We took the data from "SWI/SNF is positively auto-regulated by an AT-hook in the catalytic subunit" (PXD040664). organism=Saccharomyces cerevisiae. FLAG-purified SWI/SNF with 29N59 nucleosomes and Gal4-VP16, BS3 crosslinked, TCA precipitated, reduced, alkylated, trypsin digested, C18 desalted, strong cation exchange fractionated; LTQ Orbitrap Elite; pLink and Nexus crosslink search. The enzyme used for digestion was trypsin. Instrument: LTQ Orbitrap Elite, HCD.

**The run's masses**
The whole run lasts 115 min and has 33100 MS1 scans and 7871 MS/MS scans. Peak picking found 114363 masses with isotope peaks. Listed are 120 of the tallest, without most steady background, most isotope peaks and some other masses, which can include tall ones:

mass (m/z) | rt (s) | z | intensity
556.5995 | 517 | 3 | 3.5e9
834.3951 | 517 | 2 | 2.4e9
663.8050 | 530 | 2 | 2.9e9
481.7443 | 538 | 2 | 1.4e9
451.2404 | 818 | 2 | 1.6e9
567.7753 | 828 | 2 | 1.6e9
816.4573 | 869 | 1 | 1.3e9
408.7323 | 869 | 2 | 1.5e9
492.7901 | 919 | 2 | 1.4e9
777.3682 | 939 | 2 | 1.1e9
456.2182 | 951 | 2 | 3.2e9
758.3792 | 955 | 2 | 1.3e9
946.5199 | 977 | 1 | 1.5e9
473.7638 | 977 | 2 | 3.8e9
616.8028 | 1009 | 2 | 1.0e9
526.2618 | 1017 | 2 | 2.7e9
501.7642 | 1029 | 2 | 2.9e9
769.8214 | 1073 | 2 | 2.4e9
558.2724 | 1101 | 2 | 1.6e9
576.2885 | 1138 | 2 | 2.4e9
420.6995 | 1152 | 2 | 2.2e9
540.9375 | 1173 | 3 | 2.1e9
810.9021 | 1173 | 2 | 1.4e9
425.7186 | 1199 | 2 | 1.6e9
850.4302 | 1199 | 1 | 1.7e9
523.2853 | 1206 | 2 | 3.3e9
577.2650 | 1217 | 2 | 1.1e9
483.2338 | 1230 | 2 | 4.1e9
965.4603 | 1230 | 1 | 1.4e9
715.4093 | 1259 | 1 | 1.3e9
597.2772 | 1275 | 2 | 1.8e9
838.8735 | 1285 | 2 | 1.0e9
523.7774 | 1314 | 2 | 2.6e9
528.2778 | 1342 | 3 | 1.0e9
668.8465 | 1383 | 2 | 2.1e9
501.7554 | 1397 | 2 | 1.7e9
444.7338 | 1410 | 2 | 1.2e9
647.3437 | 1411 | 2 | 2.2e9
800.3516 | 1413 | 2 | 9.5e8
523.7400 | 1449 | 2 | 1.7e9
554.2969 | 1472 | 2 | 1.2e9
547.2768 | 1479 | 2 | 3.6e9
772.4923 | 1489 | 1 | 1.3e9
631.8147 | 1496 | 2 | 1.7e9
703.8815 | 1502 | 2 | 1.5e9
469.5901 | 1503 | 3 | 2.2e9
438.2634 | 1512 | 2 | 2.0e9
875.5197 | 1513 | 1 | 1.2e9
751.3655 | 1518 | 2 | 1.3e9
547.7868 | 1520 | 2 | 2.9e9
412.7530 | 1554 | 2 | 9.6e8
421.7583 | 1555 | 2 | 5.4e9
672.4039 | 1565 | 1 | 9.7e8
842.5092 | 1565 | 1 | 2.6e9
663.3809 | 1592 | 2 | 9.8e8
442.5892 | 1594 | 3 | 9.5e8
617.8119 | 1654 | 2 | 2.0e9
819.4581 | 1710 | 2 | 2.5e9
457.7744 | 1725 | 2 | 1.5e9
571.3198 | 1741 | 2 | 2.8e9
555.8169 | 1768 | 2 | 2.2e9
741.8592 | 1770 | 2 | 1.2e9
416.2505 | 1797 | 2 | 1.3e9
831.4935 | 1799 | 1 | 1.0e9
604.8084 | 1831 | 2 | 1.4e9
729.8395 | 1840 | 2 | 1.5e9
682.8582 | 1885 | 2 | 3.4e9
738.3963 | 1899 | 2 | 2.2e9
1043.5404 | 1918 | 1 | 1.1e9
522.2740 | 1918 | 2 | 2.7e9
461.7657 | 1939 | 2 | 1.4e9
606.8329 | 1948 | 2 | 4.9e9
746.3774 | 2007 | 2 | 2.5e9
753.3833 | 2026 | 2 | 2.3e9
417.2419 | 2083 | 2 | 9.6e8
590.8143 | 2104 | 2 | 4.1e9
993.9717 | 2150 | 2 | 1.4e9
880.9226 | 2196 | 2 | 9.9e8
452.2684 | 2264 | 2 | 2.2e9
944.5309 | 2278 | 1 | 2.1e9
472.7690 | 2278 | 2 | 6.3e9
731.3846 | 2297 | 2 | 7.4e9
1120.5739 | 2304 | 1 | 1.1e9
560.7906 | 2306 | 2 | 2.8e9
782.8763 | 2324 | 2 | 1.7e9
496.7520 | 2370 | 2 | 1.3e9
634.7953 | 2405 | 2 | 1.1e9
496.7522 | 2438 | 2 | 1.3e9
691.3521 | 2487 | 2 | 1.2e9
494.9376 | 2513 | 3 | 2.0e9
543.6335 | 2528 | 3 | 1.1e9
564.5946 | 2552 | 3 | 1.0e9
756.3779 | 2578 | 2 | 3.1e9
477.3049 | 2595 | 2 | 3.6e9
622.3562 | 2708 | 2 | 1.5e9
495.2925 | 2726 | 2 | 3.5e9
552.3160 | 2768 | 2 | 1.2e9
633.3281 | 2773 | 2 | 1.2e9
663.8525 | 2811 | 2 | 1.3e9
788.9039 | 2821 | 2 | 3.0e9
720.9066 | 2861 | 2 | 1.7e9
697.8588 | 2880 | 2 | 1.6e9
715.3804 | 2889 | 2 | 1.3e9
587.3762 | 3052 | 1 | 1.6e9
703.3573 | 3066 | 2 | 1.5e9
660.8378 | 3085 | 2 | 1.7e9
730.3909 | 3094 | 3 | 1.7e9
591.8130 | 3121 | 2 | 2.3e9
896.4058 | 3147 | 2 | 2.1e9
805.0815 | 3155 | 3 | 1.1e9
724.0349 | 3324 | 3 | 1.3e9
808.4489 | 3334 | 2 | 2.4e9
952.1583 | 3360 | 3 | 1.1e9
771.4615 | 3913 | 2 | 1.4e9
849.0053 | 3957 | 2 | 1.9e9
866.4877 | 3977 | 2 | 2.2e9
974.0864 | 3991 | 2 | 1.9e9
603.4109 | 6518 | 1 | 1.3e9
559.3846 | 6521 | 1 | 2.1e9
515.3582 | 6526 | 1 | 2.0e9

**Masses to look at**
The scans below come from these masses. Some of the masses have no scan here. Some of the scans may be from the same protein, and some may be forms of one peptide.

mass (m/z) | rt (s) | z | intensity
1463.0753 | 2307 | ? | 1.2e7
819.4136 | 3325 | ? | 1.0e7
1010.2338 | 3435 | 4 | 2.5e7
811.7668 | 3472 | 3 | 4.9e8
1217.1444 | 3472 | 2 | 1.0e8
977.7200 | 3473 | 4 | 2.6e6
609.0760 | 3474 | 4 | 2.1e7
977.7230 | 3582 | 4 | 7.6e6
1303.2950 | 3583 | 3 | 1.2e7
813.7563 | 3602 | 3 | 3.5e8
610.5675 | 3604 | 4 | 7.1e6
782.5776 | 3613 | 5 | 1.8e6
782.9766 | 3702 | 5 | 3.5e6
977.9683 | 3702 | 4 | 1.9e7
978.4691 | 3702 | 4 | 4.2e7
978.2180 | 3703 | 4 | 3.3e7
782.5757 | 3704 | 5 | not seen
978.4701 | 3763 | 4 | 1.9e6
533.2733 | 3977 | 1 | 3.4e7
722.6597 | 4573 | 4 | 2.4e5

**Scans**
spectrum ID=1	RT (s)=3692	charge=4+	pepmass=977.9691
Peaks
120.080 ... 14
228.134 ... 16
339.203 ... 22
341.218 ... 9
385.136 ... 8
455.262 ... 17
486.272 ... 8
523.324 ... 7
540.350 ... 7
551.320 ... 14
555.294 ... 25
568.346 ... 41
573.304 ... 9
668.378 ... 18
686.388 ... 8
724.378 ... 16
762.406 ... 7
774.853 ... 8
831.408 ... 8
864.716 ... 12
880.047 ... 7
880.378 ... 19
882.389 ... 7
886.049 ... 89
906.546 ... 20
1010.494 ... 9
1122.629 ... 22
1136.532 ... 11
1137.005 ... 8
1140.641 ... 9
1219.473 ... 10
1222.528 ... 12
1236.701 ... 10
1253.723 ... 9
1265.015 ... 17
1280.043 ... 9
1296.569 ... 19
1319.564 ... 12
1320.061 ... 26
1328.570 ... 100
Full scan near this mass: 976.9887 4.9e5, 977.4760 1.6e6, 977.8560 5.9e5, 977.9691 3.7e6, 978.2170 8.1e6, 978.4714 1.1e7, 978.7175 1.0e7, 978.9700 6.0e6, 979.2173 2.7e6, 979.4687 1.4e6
Matched peaks: 762.406 is y(7), 1222.528 is y(23)++, 1280.043 is y(24)++, 1328.570 is y(25)++, 886.049 is y(25)+++, 228.134 is b(2), 341.218 is b(3), 455.262 is b(4), 568.346 is b(5), 906.546 is b(8), 1140.641 is b(10), 1253.723 is b(11), 1296.569 is y(25)-CH4SO++, 1319.564 is y(25)-H2O++, 1320.061 is y(25)-NH3++, 551.320 is b(5)-NH3, 1122.629 is b(10)-H2O, 1236.701 is b(11)-NH3, 540.350 is a(5), 339.203 is internal PLQ, 385.136 is internal PN(deam)GD, 486.272 is internal PLQF, 573.304 is internal PLQFS, 686.388 is internal PLQFSL, 120.080 is Imm-F
Top hit: LNLNLPLQFSLPN(deam)GDNSTTTNTDQNNATM(ox)GEETAKK
Chance of being right: 70%
Lower-ranked matches: LNLNLPLQFSLPNGDN(deam)STTTNTDQNNATM(ox)GEETAKK 5%
The site of the modification is ambiguous.
From: Transcription regulatory protein SNF12 (SNF12, P53628), if the peptide is right

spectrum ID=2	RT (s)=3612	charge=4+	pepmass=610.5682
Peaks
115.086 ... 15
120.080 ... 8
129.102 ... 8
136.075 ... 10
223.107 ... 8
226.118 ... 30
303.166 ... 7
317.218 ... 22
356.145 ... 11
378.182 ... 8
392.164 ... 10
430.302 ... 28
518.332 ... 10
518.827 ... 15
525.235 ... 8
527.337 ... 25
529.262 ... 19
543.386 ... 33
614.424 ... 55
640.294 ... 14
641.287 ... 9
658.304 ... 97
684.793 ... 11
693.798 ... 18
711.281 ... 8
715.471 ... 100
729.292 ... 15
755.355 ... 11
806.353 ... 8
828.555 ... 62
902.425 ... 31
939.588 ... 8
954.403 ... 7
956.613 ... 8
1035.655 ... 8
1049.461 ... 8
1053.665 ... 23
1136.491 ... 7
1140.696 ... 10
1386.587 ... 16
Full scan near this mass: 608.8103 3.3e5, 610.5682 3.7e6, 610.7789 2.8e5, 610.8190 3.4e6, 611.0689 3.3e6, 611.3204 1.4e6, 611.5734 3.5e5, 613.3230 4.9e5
Matched peaks: 317.218 is y(3), 430.302 is y(4), 543.386 is y(5), 614.424 is y(6), 715.471 is y(7), 828.555 is y(8), 956.613 is y(9), 1053.665 is y(10), 527.337 is y(10)++, 1140.696 is y(11), 303.166 is b(3), 529.262 is b(5), 658.304 is b(6), 755.355 is b(7), 378.182 is b(7)++, 902.425 is b(8), 1049.461 is b(9), 525.235 is b(9)++, 1136.491 is b(10), 1386.587 is b(12), 693.798 is b(12)++, 806.353 is b(14)++, 129.102 is y(1)-H2O, 939.588 is y(9)-NH3, 1035.655 is y(10)-H2O, 518.332 is y(10)-H2O++, 518.827 is y(10)-NH3++, 640.294 is b(6)-H2O, 684.793 is b(12)-H2O++, 226.118 is internal PQ, 356.145 is internal PEE, 392.164 is internal PFM(ox), 729.292 is internal PFM(ox)SYS, 120.080 is Imm-F, 136.075 is Imm-Y
Top hit: KSSPEEPFM(ox)SYSPQLTAIIGLK
Chance of being right: 99%
From: Transcription regulatory protein SNF12 (SNF12, P53628)

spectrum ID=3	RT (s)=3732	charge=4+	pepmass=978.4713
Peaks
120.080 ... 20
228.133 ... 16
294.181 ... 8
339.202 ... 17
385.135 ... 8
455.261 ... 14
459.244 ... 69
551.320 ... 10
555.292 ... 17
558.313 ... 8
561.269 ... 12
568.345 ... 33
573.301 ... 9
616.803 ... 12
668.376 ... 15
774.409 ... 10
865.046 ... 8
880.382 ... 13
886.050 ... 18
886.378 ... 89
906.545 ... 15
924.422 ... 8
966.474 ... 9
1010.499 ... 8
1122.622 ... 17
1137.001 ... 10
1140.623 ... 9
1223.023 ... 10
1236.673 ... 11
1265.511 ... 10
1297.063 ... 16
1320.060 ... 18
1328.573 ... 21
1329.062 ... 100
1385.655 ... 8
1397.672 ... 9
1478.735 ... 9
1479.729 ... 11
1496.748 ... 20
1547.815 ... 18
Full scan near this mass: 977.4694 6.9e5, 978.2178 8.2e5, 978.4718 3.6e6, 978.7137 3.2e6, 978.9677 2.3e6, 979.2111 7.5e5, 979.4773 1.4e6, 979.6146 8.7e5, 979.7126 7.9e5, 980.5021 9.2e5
Matched peaks: 1010.499 is y(9), 1137.001 is y(21)++, 1223.023 is y(23)++, 1328.573 is y(25)++, 886.050 is y(25)+++, 228.133 is b(2), 455.261 is b(4), 568.345 is b(5), 906.545 is b(8), 1320.060 is y(25)-NH3++, 551.320 is b(5)-NH3, 1122.622 is b(10)-H2O, 339.202 is internal PLQ, 573.301 is internal PLQFS, 120.080 is Imm-F, 886.378 is y(25)+++ isotope
Top hit: LNLNLPLQFSLPNGDN(deam)STTTNTDQNNATM(ox)GEETAKK isolated at M+2
Chance of being right: 25%
Lower-ranked matches: LNLNLPLQFSLPNGDNSTTTN(deam)TDQNNATM(ox)GEETAKK isolated at M+2 20%; LNLNLPLQFSLPNGDNSTTTNTDQN(deam)NATM(ox)GEETAKK isolated at M+2 15%; LNLNLPLQFSLPNGDNSTTTNTDQNN(deam)ATM(ox)GEETAKK isolated at M+2 15%
From: Transcription regulatory protein SNF12 (SNF12, P53628), if the peptide is right

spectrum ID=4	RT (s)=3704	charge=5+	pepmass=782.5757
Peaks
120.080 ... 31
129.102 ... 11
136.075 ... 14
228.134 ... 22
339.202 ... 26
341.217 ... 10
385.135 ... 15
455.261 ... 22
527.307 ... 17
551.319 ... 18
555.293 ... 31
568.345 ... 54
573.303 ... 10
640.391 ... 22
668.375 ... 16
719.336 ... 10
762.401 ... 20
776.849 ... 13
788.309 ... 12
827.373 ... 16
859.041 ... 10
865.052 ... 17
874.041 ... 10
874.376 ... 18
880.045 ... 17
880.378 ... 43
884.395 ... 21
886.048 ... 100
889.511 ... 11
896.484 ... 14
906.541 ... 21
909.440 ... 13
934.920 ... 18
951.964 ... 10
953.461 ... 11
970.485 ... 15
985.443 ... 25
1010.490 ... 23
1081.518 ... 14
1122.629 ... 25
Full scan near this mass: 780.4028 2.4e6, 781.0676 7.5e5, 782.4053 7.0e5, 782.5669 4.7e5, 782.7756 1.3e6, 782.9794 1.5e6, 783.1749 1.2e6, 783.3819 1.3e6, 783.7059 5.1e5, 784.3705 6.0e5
Matched peaks: 762.401 is y(7), 909.440 is y(8), 1010.490 is y(9), 1081.518 is y(10), 719.336 is y(13)++, 776.849 is y(14)++, 827.373 is y(15)++, 884.395 is y(16)++, 934.920 is y(17)++, 985.443 is y(18)++, 886.048 is y(25)+++, 228.134 is b(2), 341.217 is b(3), 455.261 is b(4), 568.345 is b(5), 906.541 is b(8), 129.102 is y(1)-H2O, 551.319 is b(5)-NH3, 889.511 is b(8)-NH3, 1122.629 is b(10)-H2O, 339.202 is internal PLQ, 385.135 is internal PN(deam)GD, 573.303 is internal PLQFS, 120.080 is Imm-F
Top hit: LNLNLPLQFSLPN(deam)GDNSTTTNTDQNNATM(ox)GEETAKK
Chance of being right: 60%
Lower-ranked matches: LNLNLPLQFSLPNGDNSTTTNTDQNNATM(ox)GEETAKK isolated at M+1 15%; LNLNLPLQFSLPNGDN(deam)STTTNTDQNNATM(ox)GEETAKK 10%
A deamidated peptide is hard to tell from a heavier isotope of the unmodified one.
From: Transcription regulatory protein SNF12 (SNF12, P53628)

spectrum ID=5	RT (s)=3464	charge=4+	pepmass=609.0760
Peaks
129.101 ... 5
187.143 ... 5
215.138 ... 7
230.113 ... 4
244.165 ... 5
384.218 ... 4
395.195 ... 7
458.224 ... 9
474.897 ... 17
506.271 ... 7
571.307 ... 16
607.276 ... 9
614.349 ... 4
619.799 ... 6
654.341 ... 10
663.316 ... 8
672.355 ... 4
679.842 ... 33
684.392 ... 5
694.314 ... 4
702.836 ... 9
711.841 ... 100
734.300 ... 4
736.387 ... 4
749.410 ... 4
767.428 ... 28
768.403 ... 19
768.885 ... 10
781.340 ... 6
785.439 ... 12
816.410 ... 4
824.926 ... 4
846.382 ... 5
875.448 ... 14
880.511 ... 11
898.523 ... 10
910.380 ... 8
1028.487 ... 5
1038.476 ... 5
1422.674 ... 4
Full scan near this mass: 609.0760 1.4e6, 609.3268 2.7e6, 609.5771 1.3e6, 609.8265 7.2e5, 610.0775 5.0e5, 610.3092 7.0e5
Matched peaks: 395.195 is y(3), 607.276 is y(5), 781.340 is y(7), 910.380 is y(8), 1038.476 is y(9), 619.799 is y(11)++, 663.316 is y(12)++, 1422.674 is y(13), 711.841 is y(13)++, 474.897 is y(13)+++, 824.926 is y(15)++, 875.448 is y(16)++, 458.224 is b(4), 571.307 is b(5), 684.392 is b(6), 785.439 is b(7), 898.523 is b(8), 129.101 is y(1)-H2O, 846.382 is y(8)-CH4SO, 679.842 is y(13)-CH4SO++, 702.836 is y(13)-H2O++, 816.410 is y(15)-NH3++, 767.428 is b(7)-H2O, 880.511 is b(8)-H2O, 187.143 is internal IT-CO, 215.138 is internal IT, 230.113 is internal TQ
Top hit: LDTQLITLLPSSLKESSPDTM(ox)K
Chance of being right: 99%
From: Transcription regulatory protein SNF12 (SNF12, P53628)

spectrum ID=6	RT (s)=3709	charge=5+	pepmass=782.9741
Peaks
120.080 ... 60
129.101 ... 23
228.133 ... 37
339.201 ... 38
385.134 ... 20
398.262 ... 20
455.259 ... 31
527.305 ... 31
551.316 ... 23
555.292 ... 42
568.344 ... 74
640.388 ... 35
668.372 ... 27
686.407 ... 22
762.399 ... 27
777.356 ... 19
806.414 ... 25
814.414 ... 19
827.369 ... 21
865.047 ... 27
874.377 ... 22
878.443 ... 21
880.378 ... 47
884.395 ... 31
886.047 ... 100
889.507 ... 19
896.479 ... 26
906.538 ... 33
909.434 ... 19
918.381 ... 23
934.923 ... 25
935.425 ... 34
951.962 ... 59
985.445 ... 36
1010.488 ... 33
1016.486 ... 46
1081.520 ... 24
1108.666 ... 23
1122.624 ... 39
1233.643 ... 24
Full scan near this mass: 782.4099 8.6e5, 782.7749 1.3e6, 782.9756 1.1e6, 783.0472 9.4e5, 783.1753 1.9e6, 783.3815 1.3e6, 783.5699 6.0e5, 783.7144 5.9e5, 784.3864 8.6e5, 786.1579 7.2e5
Matched peaks: 762.399 is y(7), 909.434 is y(8), 1010.488 is y(9), 1081.520 is y(10), 827.369 is y(15)++, 884.395 is y(16)++, 934.923 is y(17)++, 985.445 is y(18)++, 886.047 is y(25)+++, 228.133 is b(2), 455.259 is b(4), 568.344 is b(5), 906.538 is b(8), 129.101 is y(1)-H2O, 551.316 is b(5)-NH3, 889.507 is b(8)-NH3, 1122.624 is b(10)-H2O, 339.201 is internal PLQ, 385.134 is internal PN(deam)GD, 120.080 is Imm-F, 935.425 is y(17)++ isotope
Top hit: LNLNLPLQFSLPN(deam)GDNSTTTNTDQNNATM(ox)GEETAKK isolated at M+2
Chance of being right: 65%
Lower-ranked matches: LNLNLPLQFSLPNGDN(deam)STTTNTDQNNATM(ox)GEETAKK isolated at M+2 15%; LNLNLPLQFSLPNGDNSTTTNTDQNNATM(ox)GEETAKK isolated at M+3 10%
A deamidated peptide is hard to tell from a heavier isotope of the unmodified one.
From: Transcription regulatory protein SNF12 (SNF12, P53628)

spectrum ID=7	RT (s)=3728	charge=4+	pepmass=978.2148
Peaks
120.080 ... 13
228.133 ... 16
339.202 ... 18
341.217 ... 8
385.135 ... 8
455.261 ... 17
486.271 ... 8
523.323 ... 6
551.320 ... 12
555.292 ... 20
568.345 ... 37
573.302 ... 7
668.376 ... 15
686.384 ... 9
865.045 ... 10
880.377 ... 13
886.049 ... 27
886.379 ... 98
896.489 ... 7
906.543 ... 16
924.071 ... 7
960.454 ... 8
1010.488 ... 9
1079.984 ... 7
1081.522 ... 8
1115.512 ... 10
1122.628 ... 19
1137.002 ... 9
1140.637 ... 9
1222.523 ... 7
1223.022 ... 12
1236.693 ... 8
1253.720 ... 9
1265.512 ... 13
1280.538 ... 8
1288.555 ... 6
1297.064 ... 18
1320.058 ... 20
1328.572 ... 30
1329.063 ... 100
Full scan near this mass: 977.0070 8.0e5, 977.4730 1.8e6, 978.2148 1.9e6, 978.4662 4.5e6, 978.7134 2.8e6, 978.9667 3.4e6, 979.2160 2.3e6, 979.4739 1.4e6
Matched peaks: 1010.488 is y(9), 1081.522 is y(10), 1079.984 is y(20)++, 1137.002 is y(21)++, 1223.022 is y(23)++, 1280.538 is y(24)++, 1329.063 is y(25)++, 886.379 is y(25)+++, 924.071 is y(26)+++, 228.133 is b(2), 341.217 is b(3), 455.261 is b(4), 568.345 is b(5), 906.543 is b(8), 1140.637 is b(10), 1253.720 is b(11), 1297.064 is y(25)-CH4SO++, 1320.058 is y(25)-H2O++, 551.320 is b(5)-NH3, 1122.628 is b(10)-H2O, 1236.693 is b(11)-NH3, 339.202 is internal PLQ, 385.135 is internal PN(deam)GD, 486.271 is internal PLQF, 573.302 is internal PLQFS, 686.384 is internal PLQFSL, 120.080 is Imm-F
Top hit: LNLNLPLQFSLPN(deam)GDNSTTTNTDQNN(deam)ATM(ox)GEETAKK
Chance of being right: 30%
Lower-ranked matches: LNLNLPLQFSLPN(deam)GDNSTTTN(deam)TDQNNATM(ox)GEETAKK 20%; LNLNLPLQFSLPN(deam)GDNSTTTNTDQN(deam)NATM(ox)GEETAKK 20%; LNLNLPLQFSLPN(deam)GDN(deam)STTTNTDQNNATM(ox)GEETAKK 10%
The site of the modification is ambiguous.
From: Transcription regulatory protein SNF12 (SNF12, P53628), if the peptide is right

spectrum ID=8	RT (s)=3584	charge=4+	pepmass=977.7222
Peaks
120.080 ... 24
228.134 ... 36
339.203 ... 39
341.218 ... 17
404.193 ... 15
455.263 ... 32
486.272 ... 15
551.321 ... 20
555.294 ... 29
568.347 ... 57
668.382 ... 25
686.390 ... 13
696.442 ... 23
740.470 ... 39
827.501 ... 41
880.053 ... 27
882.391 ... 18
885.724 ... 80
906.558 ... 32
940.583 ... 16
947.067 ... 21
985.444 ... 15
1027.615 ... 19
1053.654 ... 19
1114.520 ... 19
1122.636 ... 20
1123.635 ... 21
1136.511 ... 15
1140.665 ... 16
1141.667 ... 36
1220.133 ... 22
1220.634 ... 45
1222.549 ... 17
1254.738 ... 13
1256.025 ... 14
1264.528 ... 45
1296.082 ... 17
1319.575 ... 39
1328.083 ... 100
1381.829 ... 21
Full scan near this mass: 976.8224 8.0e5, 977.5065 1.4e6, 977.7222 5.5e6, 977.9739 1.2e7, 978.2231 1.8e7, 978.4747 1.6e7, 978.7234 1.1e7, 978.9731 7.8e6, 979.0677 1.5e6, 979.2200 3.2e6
Matched peaks: 985.444 is y(18)++, 1136.511 is y(21)++, 1222.549 is y(23)++, 1328.083 is y(25)++, 885.724 is y(25)+++, 228.134 is b(2), 341.218 is b(3), 455.263 is b(4), 568.347 is b(5), 906.558 is b(8), 1296.082 is y(25)-CH4SO++, 1319.575 is y(25)-NH3++, 551.321 is b(5)-NH3, 1122.636 is b(10)-H2O, 1123.635 is b(10)-NH3, 339.203 is internal PLQ, 486.272 is internal PLQF, 686.390 is internal PLQFSL, 120.080 is Imm-F
Top hit: LNLNLPLQFSLPNGDNSTTTNTDQNNATM(ox)GEETAKK
Chance of being right: 90%
From: Transcription regulatory protein SNF12 (SNF12, P53628)

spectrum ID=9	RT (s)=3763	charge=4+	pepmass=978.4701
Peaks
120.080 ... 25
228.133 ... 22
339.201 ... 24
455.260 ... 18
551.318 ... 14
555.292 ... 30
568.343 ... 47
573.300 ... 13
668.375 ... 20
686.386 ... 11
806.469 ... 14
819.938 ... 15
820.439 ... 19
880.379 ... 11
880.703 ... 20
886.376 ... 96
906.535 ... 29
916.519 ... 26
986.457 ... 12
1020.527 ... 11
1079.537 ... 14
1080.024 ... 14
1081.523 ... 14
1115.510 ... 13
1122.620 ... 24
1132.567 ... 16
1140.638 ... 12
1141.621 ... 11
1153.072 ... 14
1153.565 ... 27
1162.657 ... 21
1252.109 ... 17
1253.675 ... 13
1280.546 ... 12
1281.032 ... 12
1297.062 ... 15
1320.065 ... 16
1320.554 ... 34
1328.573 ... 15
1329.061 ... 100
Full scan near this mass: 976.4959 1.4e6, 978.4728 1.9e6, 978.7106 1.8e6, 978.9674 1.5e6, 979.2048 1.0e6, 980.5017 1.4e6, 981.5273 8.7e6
Matched peaks: 1081.523 is y(10), 1328.573 is y(25)++, 228.133 is b(2), 455.260 is b(4), 568.343 is b(5), 906.535 is b(8), 1140.638 is b(10), 1320.065 is y(25)-NH3++, 551.318 is b(5)-NH3, 1122.620 is b(10)-H2O, 339.201 is internal PLQ, 573.300 is internal PLQFS, 686.386 is internal PLQFSL, 120.080 is Imm-F
Top hit: LNLNLPLQFSLPN(deam)GDNSTTTNTDQNNATM(ox)GEETAKK isolated at M+2
Chance of being right: 30%
Lower-ranked matches: LNLNLPLQFSLPNGDNSTTTNTDQNN(deam)ATM(ox)GEETAKK isolated at M+2 10%; LNLNLPLQFSLPNGDNSTTTN(deam)TDQNNATM(ox)GEETAKK isolated at M+2 5%; LNLNLPLQFSLPNGDN(deam)STTTNTDQNNATM(ox)GEETAKK isolated at M+2 5%
From: Transcription regulatory protein SNF12 (SNF12, P53628), if the peptide is right

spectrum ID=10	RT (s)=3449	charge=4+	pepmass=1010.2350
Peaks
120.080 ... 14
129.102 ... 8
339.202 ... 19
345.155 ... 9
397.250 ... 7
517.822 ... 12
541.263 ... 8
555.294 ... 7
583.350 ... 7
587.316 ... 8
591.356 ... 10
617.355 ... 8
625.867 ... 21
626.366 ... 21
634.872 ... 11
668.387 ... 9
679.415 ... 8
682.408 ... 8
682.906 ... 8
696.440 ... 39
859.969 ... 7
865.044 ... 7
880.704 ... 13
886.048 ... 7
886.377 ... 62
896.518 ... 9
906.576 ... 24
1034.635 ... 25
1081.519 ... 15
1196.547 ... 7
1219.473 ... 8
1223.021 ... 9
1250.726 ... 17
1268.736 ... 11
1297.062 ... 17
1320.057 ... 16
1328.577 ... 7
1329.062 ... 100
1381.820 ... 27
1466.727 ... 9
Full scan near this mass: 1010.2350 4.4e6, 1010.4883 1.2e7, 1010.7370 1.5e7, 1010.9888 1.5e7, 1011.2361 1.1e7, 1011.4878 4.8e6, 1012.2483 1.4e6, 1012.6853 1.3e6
Matched peaks: 1081.519 is y(10), 541.263 is y(10)++, 1196.547 is y(11), 1223.021 is y(23)++, 1329.062 is y(25)++, 886.377 is y(25)+++, 583.350 is b(5), 696.440 is b(6), 397.250 is b(7)++, 906.576 is b(8), 1034.635 is b(9), 517.822 is b(9)++, 591.356 is b(10)++, 1268.736 is b(11), 634.872 is b(11)++, 1381.820 is b(12), 129.102 is y(1)-H2O, 1297.062 is y(25)-CH4SO++, 1320.057 is y(25)-H2O++, 339.202 is b(3)-NH3, 679.415 is b(6)-NH3, 1250.726 is b(11)-H2O, 625.867 is b(11)-H2O++, 682.408 is b(12)-H2O++, 682.906 is b(12)-NH3++, 120.080 is Imm-F, 626.366 is b(11)-H2O++ isotope
Top hit: KLNLNLPLQFSLPN(deam)GDNSTTTNTDQNN(deam)ATM(ox)GEETAKK
Chance of being right: 70%
From: Transcription regulatory protein SNF12 (SNF12, P53628), if the peptide is right

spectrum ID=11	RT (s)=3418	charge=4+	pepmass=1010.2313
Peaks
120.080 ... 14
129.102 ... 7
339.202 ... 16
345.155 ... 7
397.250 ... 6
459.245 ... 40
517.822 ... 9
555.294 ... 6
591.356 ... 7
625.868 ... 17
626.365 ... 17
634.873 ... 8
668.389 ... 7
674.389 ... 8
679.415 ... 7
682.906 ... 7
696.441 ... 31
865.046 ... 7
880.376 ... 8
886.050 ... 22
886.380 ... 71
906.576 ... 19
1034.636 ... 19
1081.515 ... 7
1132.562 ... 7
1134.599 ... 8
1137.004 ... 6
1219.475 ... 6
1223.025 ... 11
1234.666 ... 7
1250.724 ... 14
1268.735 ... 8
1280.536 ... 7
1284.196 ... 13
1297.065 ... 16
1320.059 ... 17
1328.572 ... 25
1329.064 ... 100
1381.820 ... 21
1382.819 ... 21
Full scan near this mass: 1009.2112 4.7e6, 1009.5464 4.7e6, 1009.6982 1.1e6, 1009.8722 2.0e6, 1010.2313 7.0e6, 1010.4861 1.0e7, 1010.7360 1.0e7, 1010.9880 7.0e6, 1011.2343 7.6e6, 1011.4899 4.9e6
Matched peaks: 1081.515 is y(10), 1137.004 is y(21)++, 1223.025 is y(23)++, 1280.536 is y(24)++, 1329.064 is y(25)++, 886.380 is y(25)+++, 696.441 is b(6), 397.250 is b(7)++, 906.576 is b(8), 1034.636 is b(9), 517.822 is b(9)++, 591.356 is b(10)++, 1268.735 is b(11), 634.873 is b(11)++, 1381.820 is b(12), 129.102 is y(1)-H2O, 1297.065 is y(25)-CH4SO++, 1320.059 is y(25)-H2O++, 339.202 is b(3)-NH3, 679.415 is b(6)-NH3, 1250.724 is b(11)-H2O, 625.868 is b(11)-H2O++, 626.365 is b(11)-NH3++, 682.906 is b(12)-NH3++, 120.080 is Imm-F, 1382.819 is b(12) isotope
Top hit: KLNLNLPLQFSLPN(deam)GDNSTTTNTDQNN(deam)ATM(ox)GEETAKK
Chance of being right: 25%
Lower-ranked matches: KLNLNLPLQFSLPN(deam)GDN(deam)STTTNTDQNNATM(ox)GEETAKK 20%; KLNLNLPLQFSLPN(deam)GDNSTTTN(deam)TDQNNATM(ox)GEETAKK 20%; KLNLNLPLQFSLPN(deam)GDNSTTTNTDQN(deam)NATM(ox)GEETAKK 15%
The site of the modification is ambiguous.
From: Transcription regulatory protein SNF12 (SNF12, P53628), if the peptide is right

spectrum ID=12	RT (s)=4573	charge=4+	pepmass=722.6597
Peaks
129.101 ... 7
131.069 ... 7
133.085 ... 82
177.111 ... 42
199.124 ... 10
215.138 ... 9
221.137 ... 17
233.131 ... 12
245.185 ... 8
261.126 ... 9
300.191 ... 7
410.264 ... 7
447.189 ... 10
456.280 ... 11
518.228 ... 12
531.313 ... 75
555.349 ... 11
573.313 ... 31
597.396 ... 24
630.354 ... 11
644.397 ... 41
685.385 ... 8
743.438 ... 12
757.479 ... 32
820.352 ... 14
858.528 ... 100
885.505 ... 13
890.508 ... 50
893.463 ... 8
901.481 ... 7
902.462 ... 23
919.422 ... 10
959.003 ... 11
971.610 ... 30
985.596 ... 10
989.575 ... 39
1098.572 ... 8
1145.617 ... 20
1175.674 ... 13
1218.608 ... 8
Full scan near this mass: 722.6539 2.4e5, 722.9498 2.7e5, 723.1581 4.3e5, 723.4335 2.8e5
Matched peaks: 531.313 is y(5), 644.397 is y(6), 757.479 is y(7), 858.528 is y(8), 971.610 is y(9), 261.126 is b(2), 447.189 is b(4), 518.228 is b(5), 820.352 is b(8), 919.422 is b(9), 1218.608 is b(12), 902.462 is b(17)++, 959.003 is b(18)++, 129.101 is y(1)-H2O, 893.463 is b(17)-H2O++, 233.131 is a(2), 215.138 is internal IT, 300.191 is internal VSI, 456.280 is internal VKLD
Top hit: M(ox)LDAASSQVSIVKLDTQLITLLPSSLK
Chance of being right: 90%
From: Transcription regulatory protein SNF12 (SNF12, P53628)

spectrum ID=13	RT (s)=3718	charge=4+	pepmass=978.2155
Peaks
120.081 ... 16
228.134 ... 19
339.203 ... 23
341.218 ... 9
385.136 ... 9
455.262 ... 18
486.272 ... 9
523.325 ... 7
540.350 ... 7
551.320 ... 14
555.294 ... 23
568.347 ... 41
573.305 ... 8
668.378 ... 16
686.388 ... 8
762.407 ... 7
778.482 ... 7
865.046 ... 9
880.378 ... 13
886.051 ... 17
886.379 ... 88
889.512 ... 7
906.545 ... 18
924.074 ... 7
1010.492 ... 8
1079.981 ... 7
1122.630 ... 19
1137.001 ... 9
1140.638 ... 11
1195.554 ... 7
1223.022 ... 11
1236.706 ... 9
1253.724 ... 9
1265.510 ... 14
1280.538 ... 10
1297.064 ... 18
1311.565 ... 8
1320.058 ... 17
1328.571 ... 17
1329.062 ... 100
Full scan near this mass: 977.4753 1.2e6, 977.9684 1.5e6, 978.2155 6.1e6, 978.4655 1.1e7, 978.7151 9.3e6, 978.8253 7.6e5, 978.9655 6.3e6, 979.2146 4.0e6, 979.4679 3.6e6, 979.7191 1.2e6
Matched peaks: 762.407 is y(7), 1010.492 is y(9), 1195.554 is y(11), 1079.981 is y(20)++, 1137.001 is y(21)++, 1223.022 is y(23)++, 1280.538 is y(24)++, 1329.062 is y(25)++, 886.379 is y(25)+++, 924.074 is y(26)+++, 228.134 is b(2), 341.218 is b(3), 455.262 is b(4), 568.347 is b(5), 778.482 is b(7), 906.545 is b(8), 1140.638 is b(10), 1253.724 is b(11), 1297.064 is y(25)-CH4SO++, 1320.058 is y(25)-H2O++, 551.320 is b(5)-NH3, 889.512 is b(8)-NH3, 1122.630 is b(10)-H2O, 1236.706 is b(11)-NH3, 540.350 is a(5), 339.203 is internal PLQ, 385.136 is internal PN(deam)GD, 486.272 is internal PLQF, 573.305 is internal PLQFS, 686.388 is internal PLQFSL, 120.081 is Imm-F
Top hit: LNLNLPLQFSLPN(deam)GDNSTTTNTDQN(deam)NATM(ox)GEETAKK
Chance of being right: 35%
Lower-ranked matches: LNLNLPLQFSLPN(deam)GDNSTTTN(deam)TDQNNATM(ox)GEETAKK 25%; LNLNLPLQFSLPN(deam)GDNSTTTNTDQ(deam)NNATM(ox)GEETAKK 10%; LNLNLPLQFSLPN(deam)GDN(deam)STTTNTDQNNATM(ox)GEETAKK 10%
The site of the modification is ambiguous.
From: Transcription regulatory protein SNF12 (SNF12, P53628), if the peptide is right

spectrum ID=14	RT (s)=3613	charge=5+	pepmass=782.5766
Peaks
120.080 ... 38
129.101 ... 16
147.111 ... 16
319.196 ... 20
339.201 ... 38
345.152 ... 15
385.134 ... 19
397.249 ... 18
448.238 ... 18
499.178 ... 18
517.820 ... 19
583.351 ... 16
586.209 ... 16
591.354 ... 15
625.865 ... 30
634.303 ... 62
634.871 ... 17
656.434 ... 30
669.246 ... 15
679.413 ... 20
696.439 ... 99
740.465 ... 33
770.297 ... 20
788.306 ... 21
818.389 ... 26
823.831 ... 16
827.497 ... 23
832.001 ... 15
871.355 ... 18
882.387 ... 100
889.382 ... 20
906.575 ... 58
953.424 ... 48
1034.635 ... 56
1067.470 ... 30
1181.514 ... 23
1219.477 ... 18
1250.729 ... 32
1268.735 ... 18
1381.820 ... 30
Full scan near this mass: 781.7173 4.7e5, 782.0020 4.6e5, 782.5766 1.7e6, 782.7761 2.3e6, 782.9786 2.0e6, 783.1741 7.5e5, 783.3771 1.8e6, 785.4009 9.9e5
Matched peaks: 147.111 is y(1), 319.196 is y(3), 448.238 is y(4), 634.303 is y(6), 882.387 is y(8), 953.424 is y(9), 1067.470 is y(10), 1181.514 is y(11), 583.351 is b(5), 696.439 is b(6), 397.249 is b(7)++, 906.575 is b(8), 1034.635 is b(9), 517.820 is b(9)++, 591.354 is b(10)++, 1268.735 is b(11), 634.871 is b(11)++, 1381.820 is b(12), 129.101 is y(1)-H2O, 818.389 is y(8)-CH4SO, 339.201 is b(3)-NH3, 679.413 is b(6)-NH3, 1250.729 is b(11)-H2O, 625.865 is b(11)-H2O++, 385.134 is internal PN(deam)GD, 499.178 is internal PN(deam)GDN, 586.209 is internal PN(deam)GDNS, 120.080 is Imm-F
Top hit: KLNLNLPLQFSLPN(deam)GDNSTTTNTDQNNATM(ox)GEETAK
Chance of being right: 45%
Lower-ranked matches: KLNLNLPLQFSLPNGDNSTTTNTDQNNATM(ox)GEETAK isolated at M+1 15%; KLNLNLPLQFSLPNGDNSTTTN(deam)TDQNNATM(ox)GEETAK 15%; KLNLNLPLQFSLPNGDN(deam)STTTNTDQNNATM(ox)GEETAK 10%
A deamidated peptide is hard to tell from a heavier isotope of the unmodified one.
From: Transcription regulatory protein SNF12 (SNF12, P53628)

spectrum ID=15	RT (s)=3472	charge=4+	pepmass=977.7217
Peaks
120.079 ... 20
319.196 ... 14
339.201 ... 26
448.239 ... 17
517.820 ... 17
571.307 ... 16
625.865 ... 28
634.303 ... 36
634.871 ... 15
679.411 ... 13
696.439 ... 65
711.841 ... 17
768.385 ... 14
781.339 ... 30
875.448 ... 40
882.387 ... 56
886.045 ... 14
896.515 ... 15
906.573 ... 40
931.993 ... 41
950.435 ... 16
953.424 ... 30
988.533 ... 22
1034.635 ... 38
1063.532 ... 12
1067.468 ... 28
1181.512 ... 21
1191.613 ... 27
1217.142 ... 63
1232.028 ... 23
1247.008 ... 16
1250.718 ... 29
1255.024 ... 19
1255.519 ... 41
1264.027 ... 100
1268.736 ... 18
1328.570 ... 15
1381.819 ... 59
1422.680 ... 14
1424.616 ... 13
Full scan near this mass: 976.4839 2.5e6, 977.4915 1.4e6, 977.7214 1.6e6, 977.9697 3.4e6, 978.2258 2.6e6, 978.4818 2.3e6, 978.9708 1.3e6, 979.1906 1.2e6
Matched peaks: 319.196 is y(3), 448.239 is y(4), 634.303 is y(6), 781.339 is y(7), 882.387 is y(8), 953.424 is y(9), 1067.468 is y(10), 1181.512 is y(11), 1264.027 is y(24)++, 696.439 is b(6), 906.573 is b(8), 1034.635 is b(9), 517.820 is b(9)++, 1268.736 is b(11), 634.871 is b(11)++, 1381.819 is b(12), 1232.028 is y(24)-CH4SO++, 1255.024 is y(24)-H2O++, 1255.519 is y(24)-NH3++, 339.201 is b(3)-NH3, 679.411 is b(6)-NH3, 1250.718 is b(11)-H2O, 625.865 is b(11)-H2O++, 120.079 is Imm-F
Top hit: KLNLNLPLQFSLPNGDNSTTTNTDQNNATM(ox)GEETAK
Chance of being right: 90%
From: Transcription regulatory protein SNF12 (SNF12, P53628)

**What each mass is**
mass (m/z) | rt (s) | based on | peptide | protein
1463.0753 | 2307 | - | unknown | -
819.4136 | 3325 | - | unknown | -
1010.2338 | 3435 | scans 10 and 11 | KLNLNLPLQFSLPN(deam)GDNSTTTNTDQNN(deam)ATM(ox)GEETAKK (uncertain) | SNF12, if the peptide is right
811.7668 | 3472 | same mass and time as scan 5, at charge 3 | LDTQLITLLPSSLKESSPDTM(ox)K | SNF12
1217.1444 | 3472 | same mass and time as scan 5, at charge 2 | LDTQLITLLPSSLKESSPDTM(ox)K | SNF12
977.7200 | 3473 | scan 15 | KLNLNLPLQFSLPNGDNSTTTNTDQNNATM(ox)GEETAK | SNF12
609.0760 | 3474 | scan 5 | LDTQLITLLPSSLKESSPDTM(ox)K | SNF12
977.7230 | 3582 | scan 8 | LNLNLPLQFSLPNGDNSTTTNTDQNNATM(ox)GEETAKK | SNF12
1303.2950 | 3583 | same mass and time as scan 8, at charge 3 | LNLNLPLQFSLPNGDNSTTTNTDQNNATM(ox)GEETAKK | SNF12
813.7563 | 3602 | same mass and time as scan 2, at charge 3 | KSSPEEPFM(ox)SYSPQLTAIIGLK | SNF12
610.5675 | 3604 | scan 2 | KSSPEEPFM(ox)SYSPQLTAIIGLK | SNF12
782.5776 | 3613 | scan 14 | KLNLNLPLQFSLPN(deam)GDNSTTTNTDQNNATM(ox)GEETAK (uncertain) | SNF12
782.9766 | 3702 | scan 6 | LNLNLPLQFSLPN(deam)GDNSTTTNTDQNNATM(ox)GEETAKK isolated at M+2 (uncertain) | SNF12
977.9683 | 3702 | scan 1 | LNLNLPLQFSLPN(deam)GDNSTTTNTDQNNATM(ox)GEETAKK (uncertain) | SNF12, if the peptide is right
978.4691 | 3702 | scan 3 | LNLNLPLQFSLPNGDN(deam)STTTNTDQNNATM(ox)GEETAKK isolated at M+2 (only a guess) | SNF12, if the peptide is right
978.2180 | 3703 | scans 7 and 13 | LNLNLPLQFSLPN(deam)GDNSTTTNTDQN(deam)NATM(ox)GEETAKK (only a guess) | SNF12, if the peptide is right
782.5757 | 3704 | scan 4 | LNLNLPLQFSLPN(deam)GDNSTTTNTDQNNATM(ox)GEETAKK (uncertain) | SNF12
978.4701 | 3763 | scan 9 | LNLNLPLQFSLPN(deam)GDNSTTTNTDQNNATM(ox)GEETAKK isolated at M+2 (only a guess) | SNF12, if the peptide is right
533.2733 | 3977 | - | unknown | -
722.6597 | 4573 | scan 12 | M(ox)LDAASSQVSIVKLDTQLITLLPSSLK | SNF12

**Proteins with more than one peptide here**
- Scans 2, 4, 5, 6, 8, 12, 14 and 15: 5 peptides of Transcription regulatory protein SNF12 (SNF12, P53628). These scans cover residues 218-254, 300-321 and 368-402 of its 566 residues. Scans 1, 3, 7, 9, 10, 11 and 13 may belong here too.